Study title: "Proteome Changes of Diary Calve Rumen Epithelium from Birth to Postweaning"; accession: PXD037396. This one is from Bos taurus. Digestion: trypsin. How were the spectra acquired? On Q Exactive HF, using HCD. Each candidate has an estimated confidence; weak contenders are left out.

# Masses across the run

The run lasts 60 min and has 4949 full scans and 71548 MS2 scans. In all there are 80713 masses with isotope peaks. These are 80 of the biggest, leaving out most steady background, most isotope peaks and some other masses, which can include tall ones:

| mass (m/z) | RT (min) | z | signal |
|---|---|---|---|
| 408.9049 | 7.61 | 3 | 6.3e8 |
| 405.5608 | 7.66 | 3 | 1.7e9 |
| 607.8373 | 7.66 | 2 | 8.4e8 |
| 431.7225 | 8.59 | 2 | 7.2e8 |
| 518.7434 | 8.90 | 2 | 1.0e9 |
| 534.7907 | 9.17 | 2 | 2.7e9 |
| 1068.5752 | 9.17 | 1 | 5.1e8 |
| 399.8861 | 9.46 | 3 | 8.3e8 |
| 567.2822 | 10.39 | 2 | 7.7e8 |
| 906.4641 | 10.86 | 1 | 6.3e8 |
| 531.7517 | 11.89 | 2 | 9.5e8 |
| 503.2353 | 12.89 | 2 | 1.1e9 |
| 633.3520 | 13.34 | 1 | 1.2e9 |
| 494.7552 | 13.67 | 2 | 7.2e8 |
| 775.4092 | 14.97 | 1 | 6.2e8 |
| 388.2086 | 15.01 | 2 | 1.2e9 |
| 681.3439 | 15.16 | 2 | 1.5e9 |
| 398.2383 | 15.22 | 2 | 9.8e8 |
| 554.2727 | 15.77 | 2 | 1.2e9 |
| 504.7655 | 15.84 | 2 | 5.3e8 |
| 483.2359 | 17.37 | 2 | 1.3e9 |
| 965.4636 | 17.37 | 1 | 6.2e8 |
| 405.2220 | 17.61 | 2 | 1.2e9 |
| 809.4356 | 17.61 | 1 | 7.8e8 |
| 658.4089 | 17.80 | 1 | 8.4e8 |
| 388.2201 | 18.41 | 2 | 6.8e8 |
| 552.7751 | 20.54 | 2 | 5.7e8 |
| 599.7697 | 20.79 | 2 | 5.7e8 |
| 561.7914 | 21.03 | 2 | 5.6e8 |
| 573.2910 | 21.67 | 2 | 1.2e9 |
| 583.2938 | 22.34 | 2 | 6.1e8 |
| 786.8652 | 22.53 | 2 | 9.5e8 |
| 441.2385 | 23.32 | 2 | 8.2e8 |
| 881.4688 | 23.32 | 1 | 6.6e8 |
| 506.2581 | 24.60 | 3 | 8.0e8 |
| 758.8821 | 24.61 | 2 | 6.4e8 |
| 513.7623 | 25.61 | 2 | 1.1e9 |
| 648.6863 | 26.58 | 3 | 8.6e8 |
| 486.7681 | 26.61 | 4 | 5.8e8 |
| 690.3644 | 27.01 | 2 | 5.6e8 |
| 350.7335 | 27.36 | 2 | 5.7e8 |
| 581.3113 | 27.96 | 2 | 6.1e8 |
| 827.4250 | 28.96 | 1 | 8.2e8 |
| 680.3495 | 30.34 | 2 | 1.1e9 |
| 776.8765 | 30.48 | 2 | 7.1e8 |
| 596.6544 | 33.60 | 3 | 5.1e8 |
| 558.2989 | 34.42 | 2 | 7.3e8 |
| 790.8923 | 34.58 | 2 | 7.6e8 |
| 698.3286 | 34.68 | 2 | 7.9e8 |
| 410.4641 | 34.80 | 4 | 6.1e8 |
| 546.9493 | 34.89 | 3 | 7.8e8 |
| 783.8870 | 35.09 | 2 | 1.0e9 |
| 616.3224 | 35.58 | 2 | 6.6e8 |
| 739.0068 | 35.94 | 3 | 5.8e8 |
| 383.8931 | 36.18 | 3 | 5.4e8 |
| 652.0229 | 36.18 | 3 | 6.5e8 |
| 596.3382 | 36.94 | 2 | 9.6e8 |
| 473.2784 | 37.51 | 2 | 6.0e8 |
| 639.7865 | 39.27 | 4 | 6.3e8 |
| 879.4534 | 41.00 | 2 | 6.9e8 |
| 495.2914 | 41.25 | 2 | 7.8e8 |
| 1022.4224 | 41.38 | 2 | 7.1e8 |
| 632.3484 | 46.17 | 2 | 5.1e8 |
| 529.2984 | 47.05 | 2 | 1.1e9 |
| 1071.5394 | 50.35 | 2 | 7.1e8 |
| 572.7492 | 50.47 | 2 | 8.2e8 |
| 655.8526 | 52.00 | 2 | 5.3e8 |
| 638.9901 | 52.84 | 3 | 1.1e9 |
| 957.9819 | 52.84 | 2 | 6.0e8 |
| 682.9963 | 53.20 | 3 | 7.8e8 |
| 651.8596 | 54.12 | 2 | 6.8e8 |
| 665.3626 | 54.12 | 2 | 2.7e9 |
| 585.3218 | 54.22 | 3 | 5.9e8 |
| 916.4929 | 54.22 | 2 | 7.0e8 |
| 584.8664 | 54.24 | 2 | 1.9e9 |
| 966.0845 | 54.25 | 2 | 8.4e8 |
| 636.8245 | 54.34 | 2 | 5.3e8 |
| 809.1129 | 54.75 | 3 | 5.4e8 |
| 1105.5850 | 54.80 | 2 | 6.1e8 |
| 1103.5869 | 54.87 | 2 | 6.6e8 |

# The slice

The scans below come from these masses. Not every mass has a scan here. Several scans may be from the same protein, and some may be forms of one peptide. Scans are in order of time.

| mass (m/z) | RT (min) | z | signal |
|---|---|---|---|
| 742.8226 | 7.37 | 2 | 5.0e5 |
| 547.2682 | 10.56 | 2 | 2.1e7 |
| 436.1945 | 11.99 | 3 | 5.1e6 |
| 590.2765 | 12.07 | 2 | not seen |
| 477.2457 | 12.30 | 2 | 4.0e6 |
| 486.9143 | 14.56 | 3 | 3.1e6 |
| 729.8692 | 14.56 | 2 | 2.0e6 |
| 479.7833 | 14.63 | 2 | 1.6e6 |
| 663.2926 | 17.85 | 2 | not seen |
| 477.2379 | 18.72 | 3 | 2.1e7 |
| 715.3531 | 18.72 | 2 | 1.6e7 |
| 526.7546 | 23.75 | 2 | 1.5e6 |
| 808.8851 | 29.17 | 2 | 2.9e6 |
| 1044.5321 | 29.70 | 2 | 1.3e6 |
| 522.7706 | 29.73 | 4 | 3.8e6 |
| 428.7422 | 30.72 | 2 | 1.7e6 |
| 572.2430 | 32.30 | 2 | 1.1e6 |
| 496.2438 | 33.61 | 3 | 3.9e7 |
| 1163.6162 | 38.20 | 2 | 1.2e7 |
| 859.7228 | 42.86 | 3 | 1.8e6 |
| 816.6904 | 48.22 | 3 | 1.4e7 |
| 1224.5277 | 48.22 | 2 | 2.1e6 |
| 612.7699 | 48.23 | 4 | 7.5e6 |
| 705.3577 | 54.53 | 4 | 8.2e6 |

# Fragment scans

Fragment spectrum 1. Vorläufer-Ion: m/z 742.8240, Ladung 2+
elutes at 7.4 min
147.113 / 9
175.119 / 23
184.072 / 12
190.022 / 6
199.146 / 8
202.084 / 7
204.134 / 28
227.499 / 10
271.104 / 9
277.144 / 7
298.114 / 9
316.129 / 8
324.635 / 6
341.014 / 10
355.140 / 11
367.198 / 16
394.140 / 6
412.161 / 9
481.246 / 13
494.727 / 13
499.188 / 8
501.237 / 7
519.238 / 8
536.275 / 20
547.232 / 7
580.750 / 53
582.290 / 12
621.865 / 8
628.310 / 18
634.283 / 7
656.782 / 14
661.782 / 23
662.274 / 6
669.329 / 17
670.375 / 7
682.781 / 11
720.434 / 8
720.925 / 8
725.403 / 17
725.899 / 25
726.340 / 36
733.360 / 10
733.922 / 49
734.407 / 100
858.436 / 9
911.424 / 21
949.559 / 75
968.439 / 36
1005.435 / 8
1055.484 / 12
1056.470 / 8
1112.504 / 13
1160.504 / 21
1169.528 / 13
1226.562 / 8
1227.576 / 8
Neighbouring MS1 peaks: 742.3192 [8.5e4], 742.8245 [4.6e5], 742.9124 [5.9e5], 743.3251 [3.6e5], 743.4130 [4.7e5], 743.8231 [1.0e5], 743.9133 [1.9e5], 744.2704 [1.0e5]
Leading candidate: GSGGGGGSGGQGSTNYGK
Est. probability: 99%
From: Heterogeneous nuclear ribonucleoprotein A/B (HNRNPAB, Q3ZC44)
Peak annotations: 968.439 is y10+; 726.340 is y7+; 204.134 is y2+; 661.782 is y16-H2O++; 911.424 is y9+; 669.329 is y6+; 367.198 is y3+; 481.246 is y4+; 1112.504 is y12+; 1169.528 is y13+; 1055.484 is y11+; 184.072 is b3-H2O+; 582.290 is y5+; 355.140 is b6-H2O+; 412.161 is b7-H2O+; 298.114 is b5-H2O+; 147.113 is y1+; 1227.576 is y14+ iso1; 316.129 is b5+; 519.238 is y11-H2O++; 499.188 is b8-H2O+; 1226.562 is y14+; 202.084 is b3+; 662.274 is y16-NH3++

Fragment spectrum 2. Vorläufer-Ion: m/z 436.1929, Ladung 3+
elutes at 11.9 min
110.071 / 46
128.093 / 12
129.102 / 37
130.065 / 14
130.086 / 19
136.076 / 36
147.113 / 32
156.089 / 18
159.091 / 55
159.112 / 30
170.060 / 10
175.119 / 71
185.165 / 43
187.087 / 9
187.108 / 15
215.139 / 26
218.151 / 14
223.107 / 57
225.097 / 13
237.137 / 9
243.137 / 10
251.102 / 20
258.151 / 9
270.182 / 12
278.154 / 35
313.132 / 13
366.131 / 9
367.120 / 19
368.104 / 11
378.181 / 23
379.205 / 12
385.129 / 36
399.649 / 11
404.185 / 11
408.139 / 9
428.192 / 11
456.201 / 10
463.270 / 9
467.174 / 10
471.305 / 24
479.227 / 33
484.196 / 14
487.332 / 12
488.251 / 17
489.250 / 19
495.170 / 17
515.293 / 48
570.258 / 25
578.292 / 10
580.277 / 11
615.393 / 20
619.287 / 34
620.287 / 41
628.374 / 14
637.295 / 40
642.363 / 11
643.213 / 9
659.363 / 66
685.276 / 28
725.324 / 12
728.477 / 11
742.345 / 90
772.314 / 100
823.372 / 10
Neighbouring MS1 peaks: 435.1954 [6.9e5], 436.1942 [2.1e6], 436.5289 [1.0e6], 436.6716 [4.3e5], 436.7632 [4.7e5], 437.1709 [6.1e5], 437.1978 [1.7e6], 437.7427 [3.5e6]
Leading candidate: C[Carbamidomethyl]SHVWGTTC[Carbamidomethyl]AK
Est. probability: 99%
From: 3'-phosphoadenosine 5'-phosphosulfate synthase 2 (PAPSS2, Q0VC88)
Peak annotations: 159.091 is immonium W; 110.071 is immonium H; 637.295 is y6+; 129.102 is y1-H2O+; 385.129 is b3+; 619.287 is y6-H2O+; 479.227 is y4+; 147.113 is y1+; 378.181 is y3+; 130.086 is y1-NH3+; 367.120 is b3-H2O+; 218.151 is y2+; 484.196 is b4+; 580.277 is y5+; 823.372 is y7+; 456.201 is b8-H2O++

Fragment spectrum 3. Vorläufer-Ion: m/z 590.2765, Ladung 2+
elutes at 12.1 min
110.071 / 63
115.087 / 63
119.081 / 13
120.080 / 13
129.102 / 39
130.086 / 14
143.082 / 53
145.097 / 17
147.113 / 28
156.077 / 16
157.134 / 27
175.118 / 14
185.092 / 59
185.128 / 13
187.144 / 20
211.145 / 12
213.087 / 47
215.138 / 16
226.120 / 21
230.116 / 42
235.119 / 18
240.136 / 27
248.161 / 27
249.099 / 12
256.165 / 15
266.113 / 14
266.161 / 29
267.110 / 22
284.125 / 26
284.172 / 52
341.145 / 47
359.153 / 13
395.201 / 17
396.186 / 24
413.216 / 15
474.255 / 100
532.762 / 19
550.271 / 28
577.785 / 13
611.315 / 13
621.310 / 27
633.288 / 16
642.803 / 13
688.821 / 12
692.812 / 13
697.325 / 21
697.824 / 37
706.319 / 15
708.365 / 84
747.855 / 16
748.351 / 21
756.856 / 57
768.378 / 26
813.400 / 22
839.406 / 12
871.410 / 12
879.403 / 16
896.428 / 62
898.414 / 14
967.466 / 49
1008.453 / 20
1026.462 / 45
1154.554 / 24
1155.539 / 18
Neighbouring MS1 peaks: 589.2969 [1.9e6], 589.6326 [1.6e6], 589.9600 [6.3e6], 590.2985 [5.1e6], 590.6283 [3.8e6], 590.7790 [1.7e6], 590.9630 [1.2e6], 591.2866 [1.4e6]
Leading candidate: DPAGMPHPETK
Est. probability: 99%
From: 3'-phosphoadenosine 5'-phosphosulfate synthase 2 (PAPSS2, Q0VC88)
Peak annotations: 474.255 is y4+; 708.365 is y6+; 110.071 is immonium H; 896.428 is y8+; 185.092 is a2+; 967.466 is y9+; 213.087 is b2+; 341.145 is b4+; 129.102 is y1-H2O+; 147.113 is y1+; 248.161 is y2+; 284.125 is b3+; 226.120 is internal PAG; 532.762 is y10++; 879.403 is y8-NH3+; 266.113 is b3-H2O+; 130.086 is y1-NH3+; 611.315 is y5+; 839.406 is y7+
Likely co-fragmented peptide: AALTQEKEEFAHEHK (3+, m/z 589.96): 143.082 is b2+; 256.165 is b3+; 284.172 is y2+; 413.216 is y3+; 550.271 is y4+; 621.310 is y5+; 768.378 is y6+; 1026.462 is y8+; 1154.554 is y9+

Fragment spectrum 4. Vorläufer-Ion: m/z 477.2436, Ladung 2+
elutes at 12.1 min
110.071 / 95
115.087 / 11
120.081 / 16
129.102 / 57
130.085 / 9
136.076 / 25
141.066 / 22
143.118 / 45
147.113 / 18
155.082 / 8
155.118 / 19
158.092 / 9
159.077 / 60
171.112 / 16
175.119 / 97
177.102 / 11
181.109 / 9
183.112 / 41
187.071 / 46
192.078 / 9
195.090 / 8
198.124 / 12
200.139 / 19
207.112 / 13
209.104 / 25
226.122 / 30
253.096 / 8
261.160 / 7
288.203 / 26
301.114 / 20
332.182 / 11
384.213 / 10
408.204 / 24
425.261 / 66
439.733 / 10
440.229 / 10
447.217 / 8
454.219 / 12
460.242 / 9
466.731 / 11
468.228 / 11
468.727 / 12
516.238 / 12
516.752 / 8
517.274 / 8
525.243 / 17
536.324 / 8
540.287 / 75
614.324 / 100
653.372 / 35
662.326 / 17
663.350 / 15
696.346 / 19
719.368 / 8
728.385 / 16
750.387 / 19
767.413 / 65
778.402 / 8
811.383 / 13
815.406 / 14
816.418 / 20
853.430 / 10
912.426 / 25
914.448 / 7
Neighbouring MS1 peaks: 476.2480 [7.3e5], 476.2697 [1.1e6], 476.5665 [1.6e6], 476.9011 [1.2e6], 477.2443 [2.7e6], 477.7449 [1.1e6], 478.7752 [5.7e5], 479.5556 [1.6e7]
Leading candidate: GENLDHLR
Est. probability: 99%
From: Vesicle-associated membrane protein 8 (VAMP8, Q3T0Y8)
Peak annotations: 175.119 is y1+; 110.071 is immonium H; 540.287 is y4+; 425.261 is y3+; 767.413 is y6+; 159.077 is a2+; 187.071 is b2+; 653.372 is y5+; 288.203 is y2+; 301.114 is b3+; 750.387 is y6-NH3+; 468.727 is p-NH3++; 384.213 is y6++; 158.092 is y1-NH3+

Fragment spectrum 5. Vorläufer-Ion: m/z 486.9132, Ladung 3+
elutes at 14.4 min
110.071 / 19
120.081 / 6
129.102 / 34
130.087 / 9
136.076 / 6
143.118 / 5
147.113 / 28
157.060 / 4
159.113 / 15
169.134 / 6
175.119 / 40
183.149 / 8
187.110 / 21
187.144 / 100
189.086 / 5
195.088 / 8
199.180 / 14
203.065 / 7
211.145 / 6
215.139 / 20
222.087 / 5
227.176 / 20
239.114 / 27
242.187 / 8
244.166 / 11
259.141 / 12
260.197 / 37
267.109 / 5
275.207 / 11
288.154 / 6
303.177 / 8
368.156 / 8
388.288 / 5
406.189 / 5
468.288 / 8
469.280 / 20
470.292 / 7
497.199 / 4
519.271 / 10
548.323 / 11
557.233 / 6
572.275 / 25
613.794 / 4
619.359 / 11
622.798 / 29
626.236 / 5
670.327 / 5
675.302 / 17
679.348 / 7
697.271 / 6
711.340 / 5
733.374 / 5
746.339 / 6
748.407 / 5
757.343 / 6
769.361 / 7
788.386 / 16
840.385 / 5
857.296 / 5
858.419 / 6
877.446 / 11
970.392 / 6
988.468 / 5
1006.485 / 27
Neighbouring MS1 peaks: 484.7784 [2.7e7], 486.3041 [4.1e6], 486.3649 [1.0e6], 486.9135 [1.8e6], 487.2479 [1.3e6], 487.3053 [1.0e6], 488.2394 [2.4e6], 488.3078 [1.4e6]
Leading candidate: TLTHEEEAC[Carbamidomethyl]LKK
Est. probability: 99%
From: L-lactate dehydrogenase A chain (LDHA, P19858)
Peak annotations: 187.144 is a2+; 129.102 is y1-H2O+; 622.798 is y10++; 147.113 is y1+; 239.114 is internal TH; 1006.485 is y8+; 572.275 is y9++; 215.139 is b2+; 110.071 is immonium H; 548.323 is y4+; 877.446 is y7+; 619.359 is y5+; 275.207 is y2+; 130.087 is y1-NH3+; 242.187 is internal LK; 368.156 is internal THE; 679.348 is y11++; 670.327 is y11-H2O++; 988.468 is y8-H2O+; 748.407 is y6+; 267.109 is internal HE; 388.288 is y3+; 840.385 is b7+; 711.340 is b6+; 497.199 is internal THEE; 613.794 is y10-H2O++

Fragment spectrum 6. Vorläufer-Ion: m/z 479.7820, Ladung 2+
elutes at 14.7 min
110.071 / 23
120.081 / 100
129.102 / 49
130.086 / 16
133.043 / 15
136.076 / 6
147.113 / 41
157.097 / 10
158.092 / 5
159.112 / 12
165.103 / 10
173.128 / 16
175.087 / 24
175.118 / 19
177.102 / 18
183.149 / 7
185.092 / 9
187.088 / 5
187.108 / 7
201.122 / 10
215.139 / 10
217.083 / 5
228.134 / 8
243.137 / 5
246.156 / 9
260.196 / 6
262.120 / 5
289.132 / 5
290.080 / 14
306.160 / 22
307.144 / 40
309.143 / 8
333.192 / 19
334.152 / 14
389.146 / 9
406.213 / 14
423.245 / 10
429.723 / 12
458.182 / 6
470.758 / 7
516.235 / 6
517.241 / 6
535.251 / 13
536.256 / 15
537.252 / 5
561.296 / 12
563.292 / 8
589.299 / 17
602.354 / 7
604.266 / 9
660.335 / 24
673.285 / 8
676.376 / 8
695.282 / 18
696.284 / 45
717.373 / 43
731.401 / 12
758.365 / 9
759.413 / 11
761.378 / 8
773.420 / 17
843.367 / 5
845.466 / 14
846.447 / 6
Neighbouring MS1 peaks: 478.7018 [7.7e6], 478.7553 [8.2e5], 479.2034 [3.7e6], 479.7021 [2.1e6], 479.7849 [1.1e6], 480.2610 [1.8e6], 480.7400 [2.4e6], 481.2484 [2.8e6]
Leading candidate: KLDPSGTLK
Est. probability: 90%
From: SPG11 vesicle trafficking associated, spatacsin (SPG11, F1MEB4)
Peak annotations: 129.102 is y1-H2O+; 717.373 is y7+; 147.113 is y1+; 130.086 is y1-NH3+; 201.122 is y4-NH3++; 602.354 is y6+; 260.196 is y2+

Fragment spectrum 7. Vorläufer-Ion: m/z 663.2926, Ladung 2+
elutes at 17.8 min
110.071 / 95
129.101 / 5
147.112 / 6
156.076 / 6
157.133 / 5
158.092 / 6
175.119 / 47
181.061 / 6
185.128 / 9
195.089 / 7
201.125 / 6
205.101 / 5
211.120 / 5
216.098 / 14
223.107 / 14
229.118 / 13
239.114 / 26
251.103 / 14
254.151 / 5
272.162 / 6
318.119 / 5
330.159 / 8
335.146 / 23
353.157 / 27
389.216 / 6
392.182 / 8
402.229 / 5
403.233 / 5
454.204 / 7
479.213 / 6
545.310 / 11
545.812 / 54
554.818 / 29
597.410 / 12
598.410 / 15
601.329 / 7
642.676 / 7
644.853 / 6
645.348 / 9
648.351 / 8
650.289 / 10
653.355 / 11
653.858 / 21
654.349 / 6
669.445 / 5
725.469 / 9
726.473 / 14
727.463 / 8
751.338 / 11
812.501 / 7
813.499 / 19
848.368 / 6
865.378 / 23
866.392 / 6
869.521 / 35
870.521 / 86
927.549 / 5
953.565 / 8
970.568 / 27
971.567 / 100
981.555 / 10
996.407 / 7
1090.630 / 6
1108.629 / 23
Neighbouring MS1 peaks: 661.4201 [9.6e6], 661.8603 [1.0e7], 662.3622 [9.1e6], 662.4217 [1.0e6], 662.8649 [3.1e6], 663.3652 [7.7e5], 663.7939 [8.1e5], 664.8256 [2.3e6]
Leading candidate: LDTMNTTC[Carbamidomethyl]VDR
Est. probability: 90%
From: Nuclear cap binding protein subunit 1 (NCBP1, A0AAA9RYB6)
Peak annotations: 175.119 is y1+; 865.378 is y7+; 229.118 is b2+; 751.338 is y6+; 650.289 is y5+; 330.159 is b3+; 996.407 is y8+; 848.368 is y7-NH3+; 389.216 is y3+; 201.125 is a2+; 158.092 is y1-NH3+

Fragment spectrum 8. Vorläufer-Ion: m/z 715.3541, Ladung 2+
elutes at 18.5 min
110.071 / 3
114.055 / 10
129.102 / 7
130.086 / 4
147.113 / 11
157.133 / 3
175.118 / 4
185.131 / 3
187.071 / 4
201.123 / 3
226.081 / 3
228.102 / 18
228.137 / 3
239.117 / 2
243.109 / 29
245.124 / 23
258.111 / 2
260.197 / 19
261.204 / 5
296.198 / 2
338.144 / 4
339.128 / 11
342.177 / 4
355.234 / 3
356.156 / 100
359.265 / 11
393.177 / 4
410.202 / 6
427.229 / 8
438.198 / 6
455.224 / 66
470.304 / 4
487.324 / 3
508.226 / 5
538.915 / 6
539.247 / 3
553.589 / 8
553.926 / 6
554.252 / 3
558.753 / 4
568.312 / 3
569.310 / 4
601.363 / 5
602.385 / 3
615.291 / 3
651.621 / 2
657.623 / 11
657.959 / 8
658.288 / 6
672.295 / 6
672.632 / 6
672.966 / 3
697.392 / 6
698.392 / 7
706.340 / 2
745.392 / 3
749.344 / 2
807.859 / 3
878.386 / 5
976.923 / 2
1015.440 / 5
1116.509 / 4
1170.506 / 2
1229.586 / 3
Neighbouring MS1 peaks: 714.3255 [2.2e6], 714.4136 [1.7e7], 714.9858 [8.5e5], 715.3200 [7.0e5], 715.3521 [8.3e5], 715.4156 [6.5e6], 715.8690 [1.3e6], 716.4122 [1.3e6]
Leading candidate: VTLTHEEEAC[Carbamidomethyl]LK
Est. probability: 90%
From: L-lactate dehydrogenase A chain (LDHA, P19858)
Peak annotations: 260.197 is y2+; 147.113 is y1+; 129.102 is y1-H2O+; 508.226 is y8++; 1015.440 is y8+; 878.386 is y7+; 1116.509 is y9+; 558.753 is y9++; 130.086 is y1-NH3+; 615.291 is y10++; 201.123 is b2+; 110.071 is immonium H; 1229.586 is y10+; 706.340 is p-H2O++; 1170.506 is b10+; 296.198 is b3-H2O+; 749.344 is y6+

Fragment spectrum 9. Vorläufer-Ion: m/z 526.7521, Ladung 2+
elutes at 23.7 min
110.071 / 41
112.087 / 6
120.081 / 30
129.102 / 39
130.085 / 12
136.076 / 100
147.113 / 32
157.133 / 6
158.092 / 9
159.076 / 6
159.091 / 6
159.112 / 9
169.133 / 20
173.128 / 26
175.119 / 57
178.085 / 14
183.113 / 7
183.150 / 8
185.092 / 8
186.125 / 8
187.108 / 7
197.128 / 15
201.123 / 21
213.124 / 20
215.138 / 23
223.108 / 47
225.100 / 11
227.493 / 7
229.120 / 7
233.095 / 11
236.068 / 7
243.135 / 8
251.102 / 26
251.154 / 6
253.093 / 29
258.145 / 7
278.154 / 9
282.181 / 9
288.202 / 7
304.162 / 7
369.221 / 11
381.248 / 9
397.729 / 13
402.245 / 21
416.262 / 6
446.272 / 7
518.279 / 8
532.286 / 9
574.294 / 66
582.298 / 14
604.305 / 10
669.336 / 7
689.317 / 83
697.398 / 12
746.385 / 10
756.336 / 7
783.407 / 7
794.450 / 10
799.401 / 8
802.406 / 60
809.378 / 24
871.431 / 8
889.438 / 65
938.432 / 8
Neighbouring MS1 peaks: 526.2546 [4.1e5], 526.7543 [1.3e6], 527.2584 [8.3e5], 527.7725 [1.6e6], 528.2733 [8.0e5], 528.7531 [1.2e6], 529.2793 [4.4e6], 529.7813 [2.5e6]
Leading candidate: YSLDGDNIR
Est. probability: 99%
From: 3'-phosphoadenosine 5'-phosphosulfate synthase 2 (PAPSS2, Q0VC88)
Peak annotations: 136.076 is immonium Y; 689.317 is y6+; 574.294 is y5+; 889.438 is y8+; 802.406 is y7+; 175.119 is y1+; 223.108 is a2+; 173.128 is internal SL-CO; 251.102 is b2+; 402.245 is y3+; 201.123 is internal SL; 158.092 is y1-NH3+; 871.431 is y8-H2O+; 229.120 is internal LD; 183.113 is internal SL-H2O; 288.202 is y2+; 112.087 is immonium R-NH3

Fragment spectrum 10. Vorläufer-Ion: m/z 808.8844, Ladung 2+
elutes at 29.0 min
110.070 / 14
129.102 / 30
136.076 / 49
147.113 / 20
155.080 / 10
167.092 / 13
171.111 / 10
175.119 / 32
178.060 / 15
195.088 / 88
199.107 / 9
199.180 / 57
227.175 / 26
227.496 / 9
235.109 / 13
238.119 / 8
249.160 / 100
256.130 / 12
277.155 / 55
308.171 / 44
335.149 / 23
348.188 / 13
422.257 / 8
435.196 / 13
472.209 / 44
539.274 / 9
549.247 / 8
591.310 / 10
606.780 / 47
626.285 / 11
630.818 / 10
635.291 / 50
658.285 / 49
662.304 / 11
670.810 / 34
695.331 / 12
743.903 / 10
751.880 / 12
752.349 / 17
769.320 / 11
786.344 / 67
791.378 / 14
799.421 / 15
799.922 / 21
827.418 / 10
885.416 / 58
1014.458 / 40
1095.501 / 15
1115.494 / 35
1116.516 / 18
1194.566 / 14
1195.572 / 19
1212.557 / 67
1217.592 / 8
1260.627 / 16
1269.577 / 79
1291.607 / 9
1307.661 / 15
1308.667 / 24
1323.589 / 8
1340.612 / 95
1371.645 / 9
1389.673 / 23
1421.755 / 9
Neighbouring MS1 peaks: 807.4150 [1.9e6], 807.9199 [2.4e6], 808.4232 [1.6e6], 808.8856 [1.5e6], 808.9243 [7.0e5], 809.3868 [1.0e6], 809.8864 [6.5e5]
Leading candidate: LYAGPTEVQWHC[Carbamidomethyl]R
Est. probability: 99%
From: 3'-phosphoadenosine 5'-phosphosulfate synthase 2 (PAPSS2, Q0VC88)
Peak annotations: 249.160 is a2+; 1340.612 is y11+; 1269.577 is y10+; 786.344 is y5+; 1212.557 is y9+; 885.416 is y6+; 277.155 is b2+; 635.291 is y10++; 136.076 is immonium Y; 658.285 is y4+; 606.780 is y9++; 472.209 is y3+; 1014.458 is y7+; 1115.494 is y8+; 670.810 is y11++; 175.119 is y1+; 335.149 is y2+; 752.349 is y12++; 110.070 is immonium H; 348.188 is b3+; 235.109 is internal YA; 256.130 is internal GPT; 626.285 is y10-H2O++; 769.320 is y5-NH3+; 662.304 is y11-NH3++; 171.111 is internal PT-CO; 155.080 is internal GP; 199.107 is internal PT; 238.119 is internal GPT-H2O; 549.247 is y8-H2O++; 1323.589 is y11-NH3+

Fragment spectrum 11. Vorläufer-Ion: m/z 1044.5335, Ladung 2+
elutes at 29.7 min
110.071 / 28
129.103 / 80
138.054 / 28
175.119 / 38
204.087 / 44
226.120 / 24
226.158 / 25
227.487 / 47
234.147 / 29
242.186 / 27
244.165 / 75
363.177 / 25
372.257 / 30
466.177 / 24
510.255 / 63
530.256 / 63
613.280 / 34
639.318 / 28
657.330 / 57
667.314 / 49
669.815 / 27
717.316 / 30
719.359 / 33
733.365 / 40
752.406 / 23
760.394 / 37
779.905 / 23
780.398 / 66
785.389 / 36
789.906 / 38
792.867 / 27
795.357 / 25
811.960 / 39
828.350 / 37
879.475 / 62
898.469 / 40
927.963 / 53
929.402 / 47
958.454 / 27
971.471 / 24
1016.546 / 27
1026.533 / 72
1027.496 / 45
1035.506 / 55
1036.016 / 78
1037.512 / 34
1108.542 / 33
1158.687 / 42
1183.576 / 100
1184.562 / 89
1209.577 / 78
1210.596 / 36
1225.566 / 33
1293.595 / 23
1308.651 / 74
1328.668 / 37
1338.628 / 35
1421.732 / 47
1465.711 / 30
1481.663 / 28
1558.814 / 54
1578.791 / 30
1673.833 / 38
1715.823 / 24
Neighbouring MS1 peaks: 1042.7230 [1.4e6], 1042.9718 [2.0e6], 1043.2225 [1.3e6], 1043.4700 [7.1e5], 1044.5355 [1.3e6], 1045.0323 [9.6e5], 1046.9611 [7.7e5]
Leading candidate: TANKDHLVTAYNHLFESK
Est. probability: 99%
From: Peptidyl-prolyl cis-trans isomerase FKBP3 (FKBP3, P26884)
Peak annotations: 129.103 is y1-H2O+; 1036.016 is p-NH3++; 1209.577 is y10+; 1308.651 is y11+; 780.398 is b7+; 510.255 is y4+; 530.256 is b5+; 879.475 is b8+; 1035.506 is p-H2O++; 1558.814 is y13+; 927.963 is b16++; 667.314 is b6+; 1421.732 is y12+; 733.365 is b13++; 1673.833 is y14+; 789.906 is b14++; 760.394 is y6+; 1328.668 is b12+; 1037.512 is y8+; 1108.542 is y9+; 1578.791 is b14+; 1465.711 is b13+; 234.147 is y2+; 110.071 is immonium H; 639.318 is a6+; 971.471 is b17++; 779.905 is y13++; 752.406 is a7+

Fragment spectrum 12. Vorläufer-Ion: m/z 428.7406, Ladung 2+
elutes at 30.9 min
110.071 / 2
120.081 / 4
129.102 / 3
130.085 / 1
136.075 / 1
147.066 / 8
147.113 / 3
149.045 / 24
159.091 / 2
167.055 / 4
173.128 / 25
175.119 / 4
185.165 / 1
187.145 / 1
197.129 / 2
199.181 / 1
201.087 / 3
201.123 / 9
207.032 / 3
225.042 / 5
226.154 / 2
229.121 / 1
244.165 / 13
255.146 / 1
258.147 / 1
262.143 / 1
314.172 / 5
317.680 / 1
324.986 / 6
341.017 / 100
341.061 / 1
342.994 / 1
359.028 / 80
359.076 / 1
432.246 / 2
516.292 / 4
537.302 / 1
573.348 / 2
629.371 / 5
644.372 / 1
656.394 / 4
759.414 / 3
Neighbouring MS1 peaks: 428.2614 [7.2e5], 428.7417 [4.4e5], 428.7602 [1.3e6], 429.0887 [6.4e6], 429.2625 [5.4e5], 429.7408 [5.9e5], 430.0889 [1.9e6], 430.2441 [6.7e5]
Leading candidate: GPERRGGK
Est. probability: 90%
From: ATP-dependent RNA helicase DDX54 (DDX54, A0A3Q1MU57)
Peak annotations: 147.113 is y1+; 129.102 is y1-H2O+; 573.348 is y5+; 130.085 is y1-NH3+

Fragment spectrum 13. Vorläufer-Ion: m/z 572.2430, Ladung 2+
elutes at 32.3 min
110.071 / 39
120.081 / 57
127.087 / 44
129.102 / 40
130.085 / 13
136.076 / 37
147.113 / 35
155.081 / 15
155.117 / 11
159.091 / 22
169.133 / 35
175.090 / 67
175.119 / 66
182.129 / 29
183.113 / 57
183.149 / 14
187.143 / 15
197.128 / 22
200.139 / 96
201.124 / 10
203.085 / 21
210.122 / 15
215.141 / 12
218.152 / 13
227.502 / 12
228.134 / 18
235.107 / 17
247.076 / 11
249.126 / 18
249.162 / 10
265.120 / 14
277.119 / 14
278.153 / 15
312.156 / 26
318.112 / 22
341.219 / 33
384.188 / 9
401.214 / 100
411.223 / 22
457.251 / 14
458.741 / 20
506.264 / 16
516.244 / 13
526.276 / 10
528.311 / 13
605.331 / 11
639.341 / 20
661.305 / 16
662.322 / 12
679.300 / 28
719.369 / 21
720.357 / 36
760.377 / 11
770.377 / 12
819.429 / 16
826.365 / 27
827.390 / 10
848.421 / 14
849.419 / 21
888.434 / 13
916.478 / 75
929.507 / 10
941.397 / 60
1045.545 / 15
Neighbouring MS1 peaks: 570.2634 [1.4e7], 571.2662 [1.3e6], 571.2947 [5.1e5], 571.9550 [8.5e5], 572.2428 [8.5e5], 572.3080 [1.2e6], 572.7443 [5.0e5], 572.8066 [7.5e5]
Leading candidate: AMDFYDPER
Est. probability: 99%
From: 3'-phosphoadenosine 5'-phosphosulfate synthase 2 (PAPSS2, Q0VC88)
Peak annotations: 401.214 is y3+; 175.090 is a2+; 175.119 is y1+; 941.397 is y7+; 120.081 is immonium F; 136.076 is immonium Y; 679.300 is y5+; 826.365 is y6+; 318.112 is b3+; 203.085 is b2+; 516.244 is y4+; 384.188 is y3-NH3+
Likely co-fragmented peptide: QVPVDVVEMK (2+, m/z 572.31): 147.113 is y1+; 228.134 is b2+; 278.153 is y2+; 506.264 is y4+; 605.331 is y5+; 720.357 is y6+; 819.429 is y7+; 916.478 is y8+

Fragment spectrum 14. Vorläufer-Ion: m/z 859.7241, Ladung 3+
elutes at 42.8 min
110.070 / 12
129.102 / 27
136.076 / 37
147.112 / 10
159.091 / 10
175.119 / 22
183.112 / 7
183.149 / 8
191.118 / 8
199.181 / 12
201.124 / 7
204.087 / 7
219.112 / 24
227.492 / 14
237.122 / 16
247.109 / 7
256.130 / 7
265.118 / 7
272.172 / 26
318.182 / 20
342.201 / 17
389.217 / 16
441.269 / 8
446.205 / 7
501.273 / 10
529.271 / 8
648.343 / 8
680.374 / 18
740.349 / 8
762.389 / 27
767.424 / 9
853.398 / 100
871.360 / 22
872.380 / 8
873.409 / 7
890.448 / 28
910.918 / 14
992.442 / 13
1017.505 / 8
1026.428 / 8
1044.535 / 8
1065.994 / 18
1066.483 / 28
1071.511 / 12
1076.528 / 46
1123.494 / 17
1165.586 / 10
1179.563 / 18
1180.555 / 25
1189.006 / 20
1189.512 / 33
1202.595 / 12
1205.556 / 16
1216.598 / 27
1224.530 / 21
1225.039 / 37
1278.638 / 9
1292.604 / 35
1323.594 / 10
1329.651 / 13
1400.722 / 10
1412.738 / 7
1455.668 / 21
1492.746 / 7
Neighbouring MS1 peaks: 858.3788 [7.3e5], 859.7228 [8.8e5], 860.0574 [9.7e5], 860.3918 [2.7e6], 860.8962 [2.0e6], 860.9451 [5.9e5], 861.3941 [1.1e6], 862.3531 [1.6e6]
Leading candidate: KAMDFYDPERHDEFDFISGTR selected as M+1
Est. probability: 99%
From: 3'-phosphoadenosine 5'-phosphosulfate synthase 2 (PAPSS2, Q0VC88)
Peak annotations: 853.398 is y14++; 1225.039 is y20++ iso1; 136.076 is immonium Y; 1189.512 is y19++ iso1; 175.119 is y1+; 871.360 is b7+; 1224.530 is y20++; 1189.006 is y19++; 1065.994 is y17++; 680.374 is y6+; 1123.494 is y18++; 910.918 is y15++; 992.442 is y16++; 1071.511 is y9+; 110.070 is immonium H; 1323.594 is y11+; 740.349 is y12++; 183.112 is b2-NH3+; 446.205 is b4+

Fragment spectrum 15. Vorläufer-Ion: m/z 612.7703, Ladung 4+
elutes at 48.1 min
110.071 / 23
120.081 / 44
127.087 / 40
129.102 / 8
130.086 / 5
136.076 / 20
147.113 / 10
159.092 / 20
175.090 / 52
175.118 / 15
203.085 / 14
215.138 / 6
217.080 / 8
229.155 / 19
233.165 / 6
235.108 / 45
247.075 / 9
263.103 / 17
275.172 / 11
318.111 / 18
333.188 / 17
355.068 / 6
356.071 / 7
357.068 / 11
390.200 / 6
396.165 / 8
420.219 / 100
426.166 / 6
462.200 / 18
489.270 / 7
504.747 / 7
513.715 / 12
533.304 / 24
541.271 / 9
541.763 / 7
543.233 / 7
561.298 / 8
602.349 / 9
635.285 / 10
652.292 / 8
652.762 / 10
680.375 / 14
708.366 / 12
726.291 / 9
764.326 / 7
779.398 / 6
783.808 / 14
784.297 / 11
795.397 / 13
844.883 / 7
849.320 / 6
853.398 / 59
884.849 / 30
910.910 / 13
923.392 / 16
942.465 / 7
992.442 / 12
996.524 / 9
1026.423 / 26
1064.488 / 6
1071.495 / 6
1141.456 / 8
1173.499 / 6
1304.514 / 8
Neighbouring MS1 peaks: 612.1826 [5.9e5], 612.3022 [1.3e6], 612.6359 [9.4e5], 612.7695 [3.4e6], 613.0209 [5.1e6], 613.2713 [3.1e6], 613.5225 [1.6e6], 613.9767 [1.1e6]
Compared with scan 13, the neutral mass is about 1304.58 Da heavier. The peaks in common include scan 13's b2+, b3+ and y1+.
Leading candidate: AMDFYDPERHDEFDFISGTR
Est. probability: 99%
From: 3'-phosphoadenosine 5'-phosphosulfate synthase 2 (PAPSS2, Q0VC88)
Peak annotations: 420.219 is y4+; 853.398 is y14++; 175.090 is a2+; 235.108 is internal DF-CO; 120.081 is immonium F; 884.849 is b14++; 533.304 is y5+; 110.071 is immonium H; 136.076 is immonium Y; 318.111 is b3+; 263.103 is internal DF; 333.188 is y3+; 175.118 is y1+; 680.375 is y6+; 203.085 is b2+; 910.910 is y15++; 795.397 is y7+; 992.442 is y16++; 635.285 is internal PERHD; 247.075 is internal MD; 844.883 is y14-NH3++; 764.326 is internal PERHDE; 942.465 is y8+; 426.166 is internal DFY

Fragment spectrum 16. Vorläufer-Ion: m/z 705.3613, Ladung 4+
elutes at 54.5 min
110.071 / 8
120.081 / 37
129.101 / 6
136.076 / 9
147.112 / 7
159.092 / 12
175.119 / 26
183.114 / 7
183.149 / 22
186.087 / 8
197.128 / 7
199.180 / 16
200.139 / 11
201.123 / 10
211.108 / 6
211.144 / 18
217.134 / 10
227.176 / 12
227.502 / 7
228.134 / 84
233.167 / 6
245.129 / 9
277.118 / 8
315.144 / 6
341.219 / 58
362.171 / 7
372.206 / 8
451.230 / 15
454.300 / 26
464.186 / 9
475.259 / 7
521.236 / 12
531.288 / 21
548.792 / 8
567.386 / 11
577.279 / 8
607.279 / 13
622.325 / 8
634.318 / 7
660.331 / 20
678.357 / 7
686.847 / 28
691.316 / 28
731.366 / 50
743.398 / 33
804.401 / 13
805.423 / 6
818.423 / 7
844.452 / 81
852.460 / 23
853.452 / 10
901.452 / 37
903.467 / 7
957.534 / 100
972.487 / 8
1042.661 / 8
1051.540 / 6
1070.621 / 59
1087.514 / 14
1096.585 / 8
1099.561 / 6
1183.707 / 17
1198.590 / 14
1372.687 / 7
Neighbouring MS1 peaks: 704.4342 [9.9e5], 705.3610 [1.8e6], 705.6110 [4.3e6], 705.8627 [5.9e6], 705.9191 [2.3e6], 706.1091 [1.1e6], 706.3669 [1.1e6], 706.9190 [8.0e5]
Leading candidate: KIHESSGLPFFEIFVDAPLNIC[Carbamidomethyl]ER
Est. probability: 99%
From: 3'-phosphoadenosine 5'-phosphosulfate synthase 2 (PAPSS2, Q0VC88)
Peak annotations: 341.219 is internal LNI; 901.452 is y7+; 120.081 is immonium F; 743.398 is b13++; 686.847 is b12++; 691.316 is y5+; 175.119 is y1+; 852.460 is b8+; 451.230 is y7++; 1087.514 is y9+; 804.401 is y6+; 521.236 is internal PFFE; 464.186 is y3+; 1096.585 is b10+; 577.279 is y4+; 622.325 is b11++; 110.071 is immonium H; 972.487 is y8+; 548.792 is b10++; 475.259 is b9++; 634.318 is internal PFFEI; 362.171 is internal FVD; 1372.687 is b12+

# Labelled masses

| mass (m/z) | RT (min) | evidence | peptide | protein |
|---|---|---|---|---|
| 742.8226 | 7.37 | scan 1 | GSGGGGGSGGQGSTNYGK | HNRNPAB |
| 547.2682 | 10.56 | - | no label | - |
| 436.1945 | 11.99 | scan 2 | C[Carbamidomethyl]SHVWGTTC[Carbamidomethyl]AK | PAPSS2 |
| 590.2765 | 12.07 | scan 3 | DPAGMPHPETK | PAPSS2 |
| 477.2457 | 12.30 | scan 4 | GENLDHLR | VAMP8 |
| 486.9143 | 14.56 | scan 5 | TLTHEEEAC[Carbamidomethyl]LKK | LDHA |
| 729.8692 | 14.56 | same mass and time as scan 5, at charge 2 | TLTHEEEAC[Carbamidomethyl]LKK | LDHA |
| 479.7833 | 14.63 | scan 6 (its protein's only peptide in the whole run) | KLDPSGTLK | SPG11 (rests on one peptide) |
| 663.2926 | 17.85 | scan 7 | LDTMNTTC[Carbamidomethyl]VDR | NCBP1 |
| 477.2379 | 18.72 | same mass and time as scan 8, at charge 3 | VTLTHEEEAC[Carbamidomethyl]LK | LDHA |
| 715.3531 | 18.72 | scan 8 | VTLTHEEEAC[Carbamidomethyl]LK | LDHA |
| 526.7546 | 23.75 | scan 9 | YSLDGDNIR | PAPSS2 |
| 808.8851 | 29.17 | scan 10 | LYAGPTEVQWHC[Carbamidomethyl]R | PAPSS2 |
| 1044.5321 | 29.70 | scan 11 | TANKDHLVTAYNHLFESK | FKBP3 |
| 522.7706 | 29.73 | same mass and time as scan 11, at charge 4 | TANKDHLVTAYNHLFESK | FKBP3 |
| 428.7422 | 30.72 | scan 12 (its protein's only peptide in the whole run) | GPERRGGK | DDX54 (rests on one peptide) |
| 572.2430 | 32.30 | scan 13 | AMDFYDPER | PAPSS2 |
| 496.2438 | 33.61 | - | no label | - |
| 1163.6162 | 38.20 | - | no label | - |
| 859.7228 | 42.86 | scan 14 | KAMDFYDPERHDEFDFISGTR selected as M+1 | PAPSS2 |
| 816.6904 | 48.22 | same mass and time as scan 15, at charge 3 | AMDFYDPERHDEFDFISGTR | PAPSS2 |
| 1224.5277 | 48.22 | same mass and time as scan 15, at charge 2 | AMDFYDPERHDEFDFISGTR | PAPSS2 |
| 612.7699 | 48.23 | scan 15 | AMDFYDPERHDEFDFISGTR | PAPSS2 |
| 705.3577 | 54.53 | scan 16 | KIHESSGLPFFEIFVDAPLNIC[Carbamidomethyl]ER | PAPSS2 |

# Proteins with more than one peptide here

- Scans 2, 3, 9, 10, 13, 14, 15 and 16: 8 peptides of 3'-phosphoadenosine 5'-phosphosulfate synthase 2 (PAPSS2, Q0VC88). These scans cover residues 74-82, 134-157, 342-352, 486-498, 513-523 and 560-580 of its 615 residues.
- Scans 5 and 8: 2 peptides of L-lactate dehydrogenase A chain (LDHA, P19858). These scans cover residues 306-318 of its 332 residues.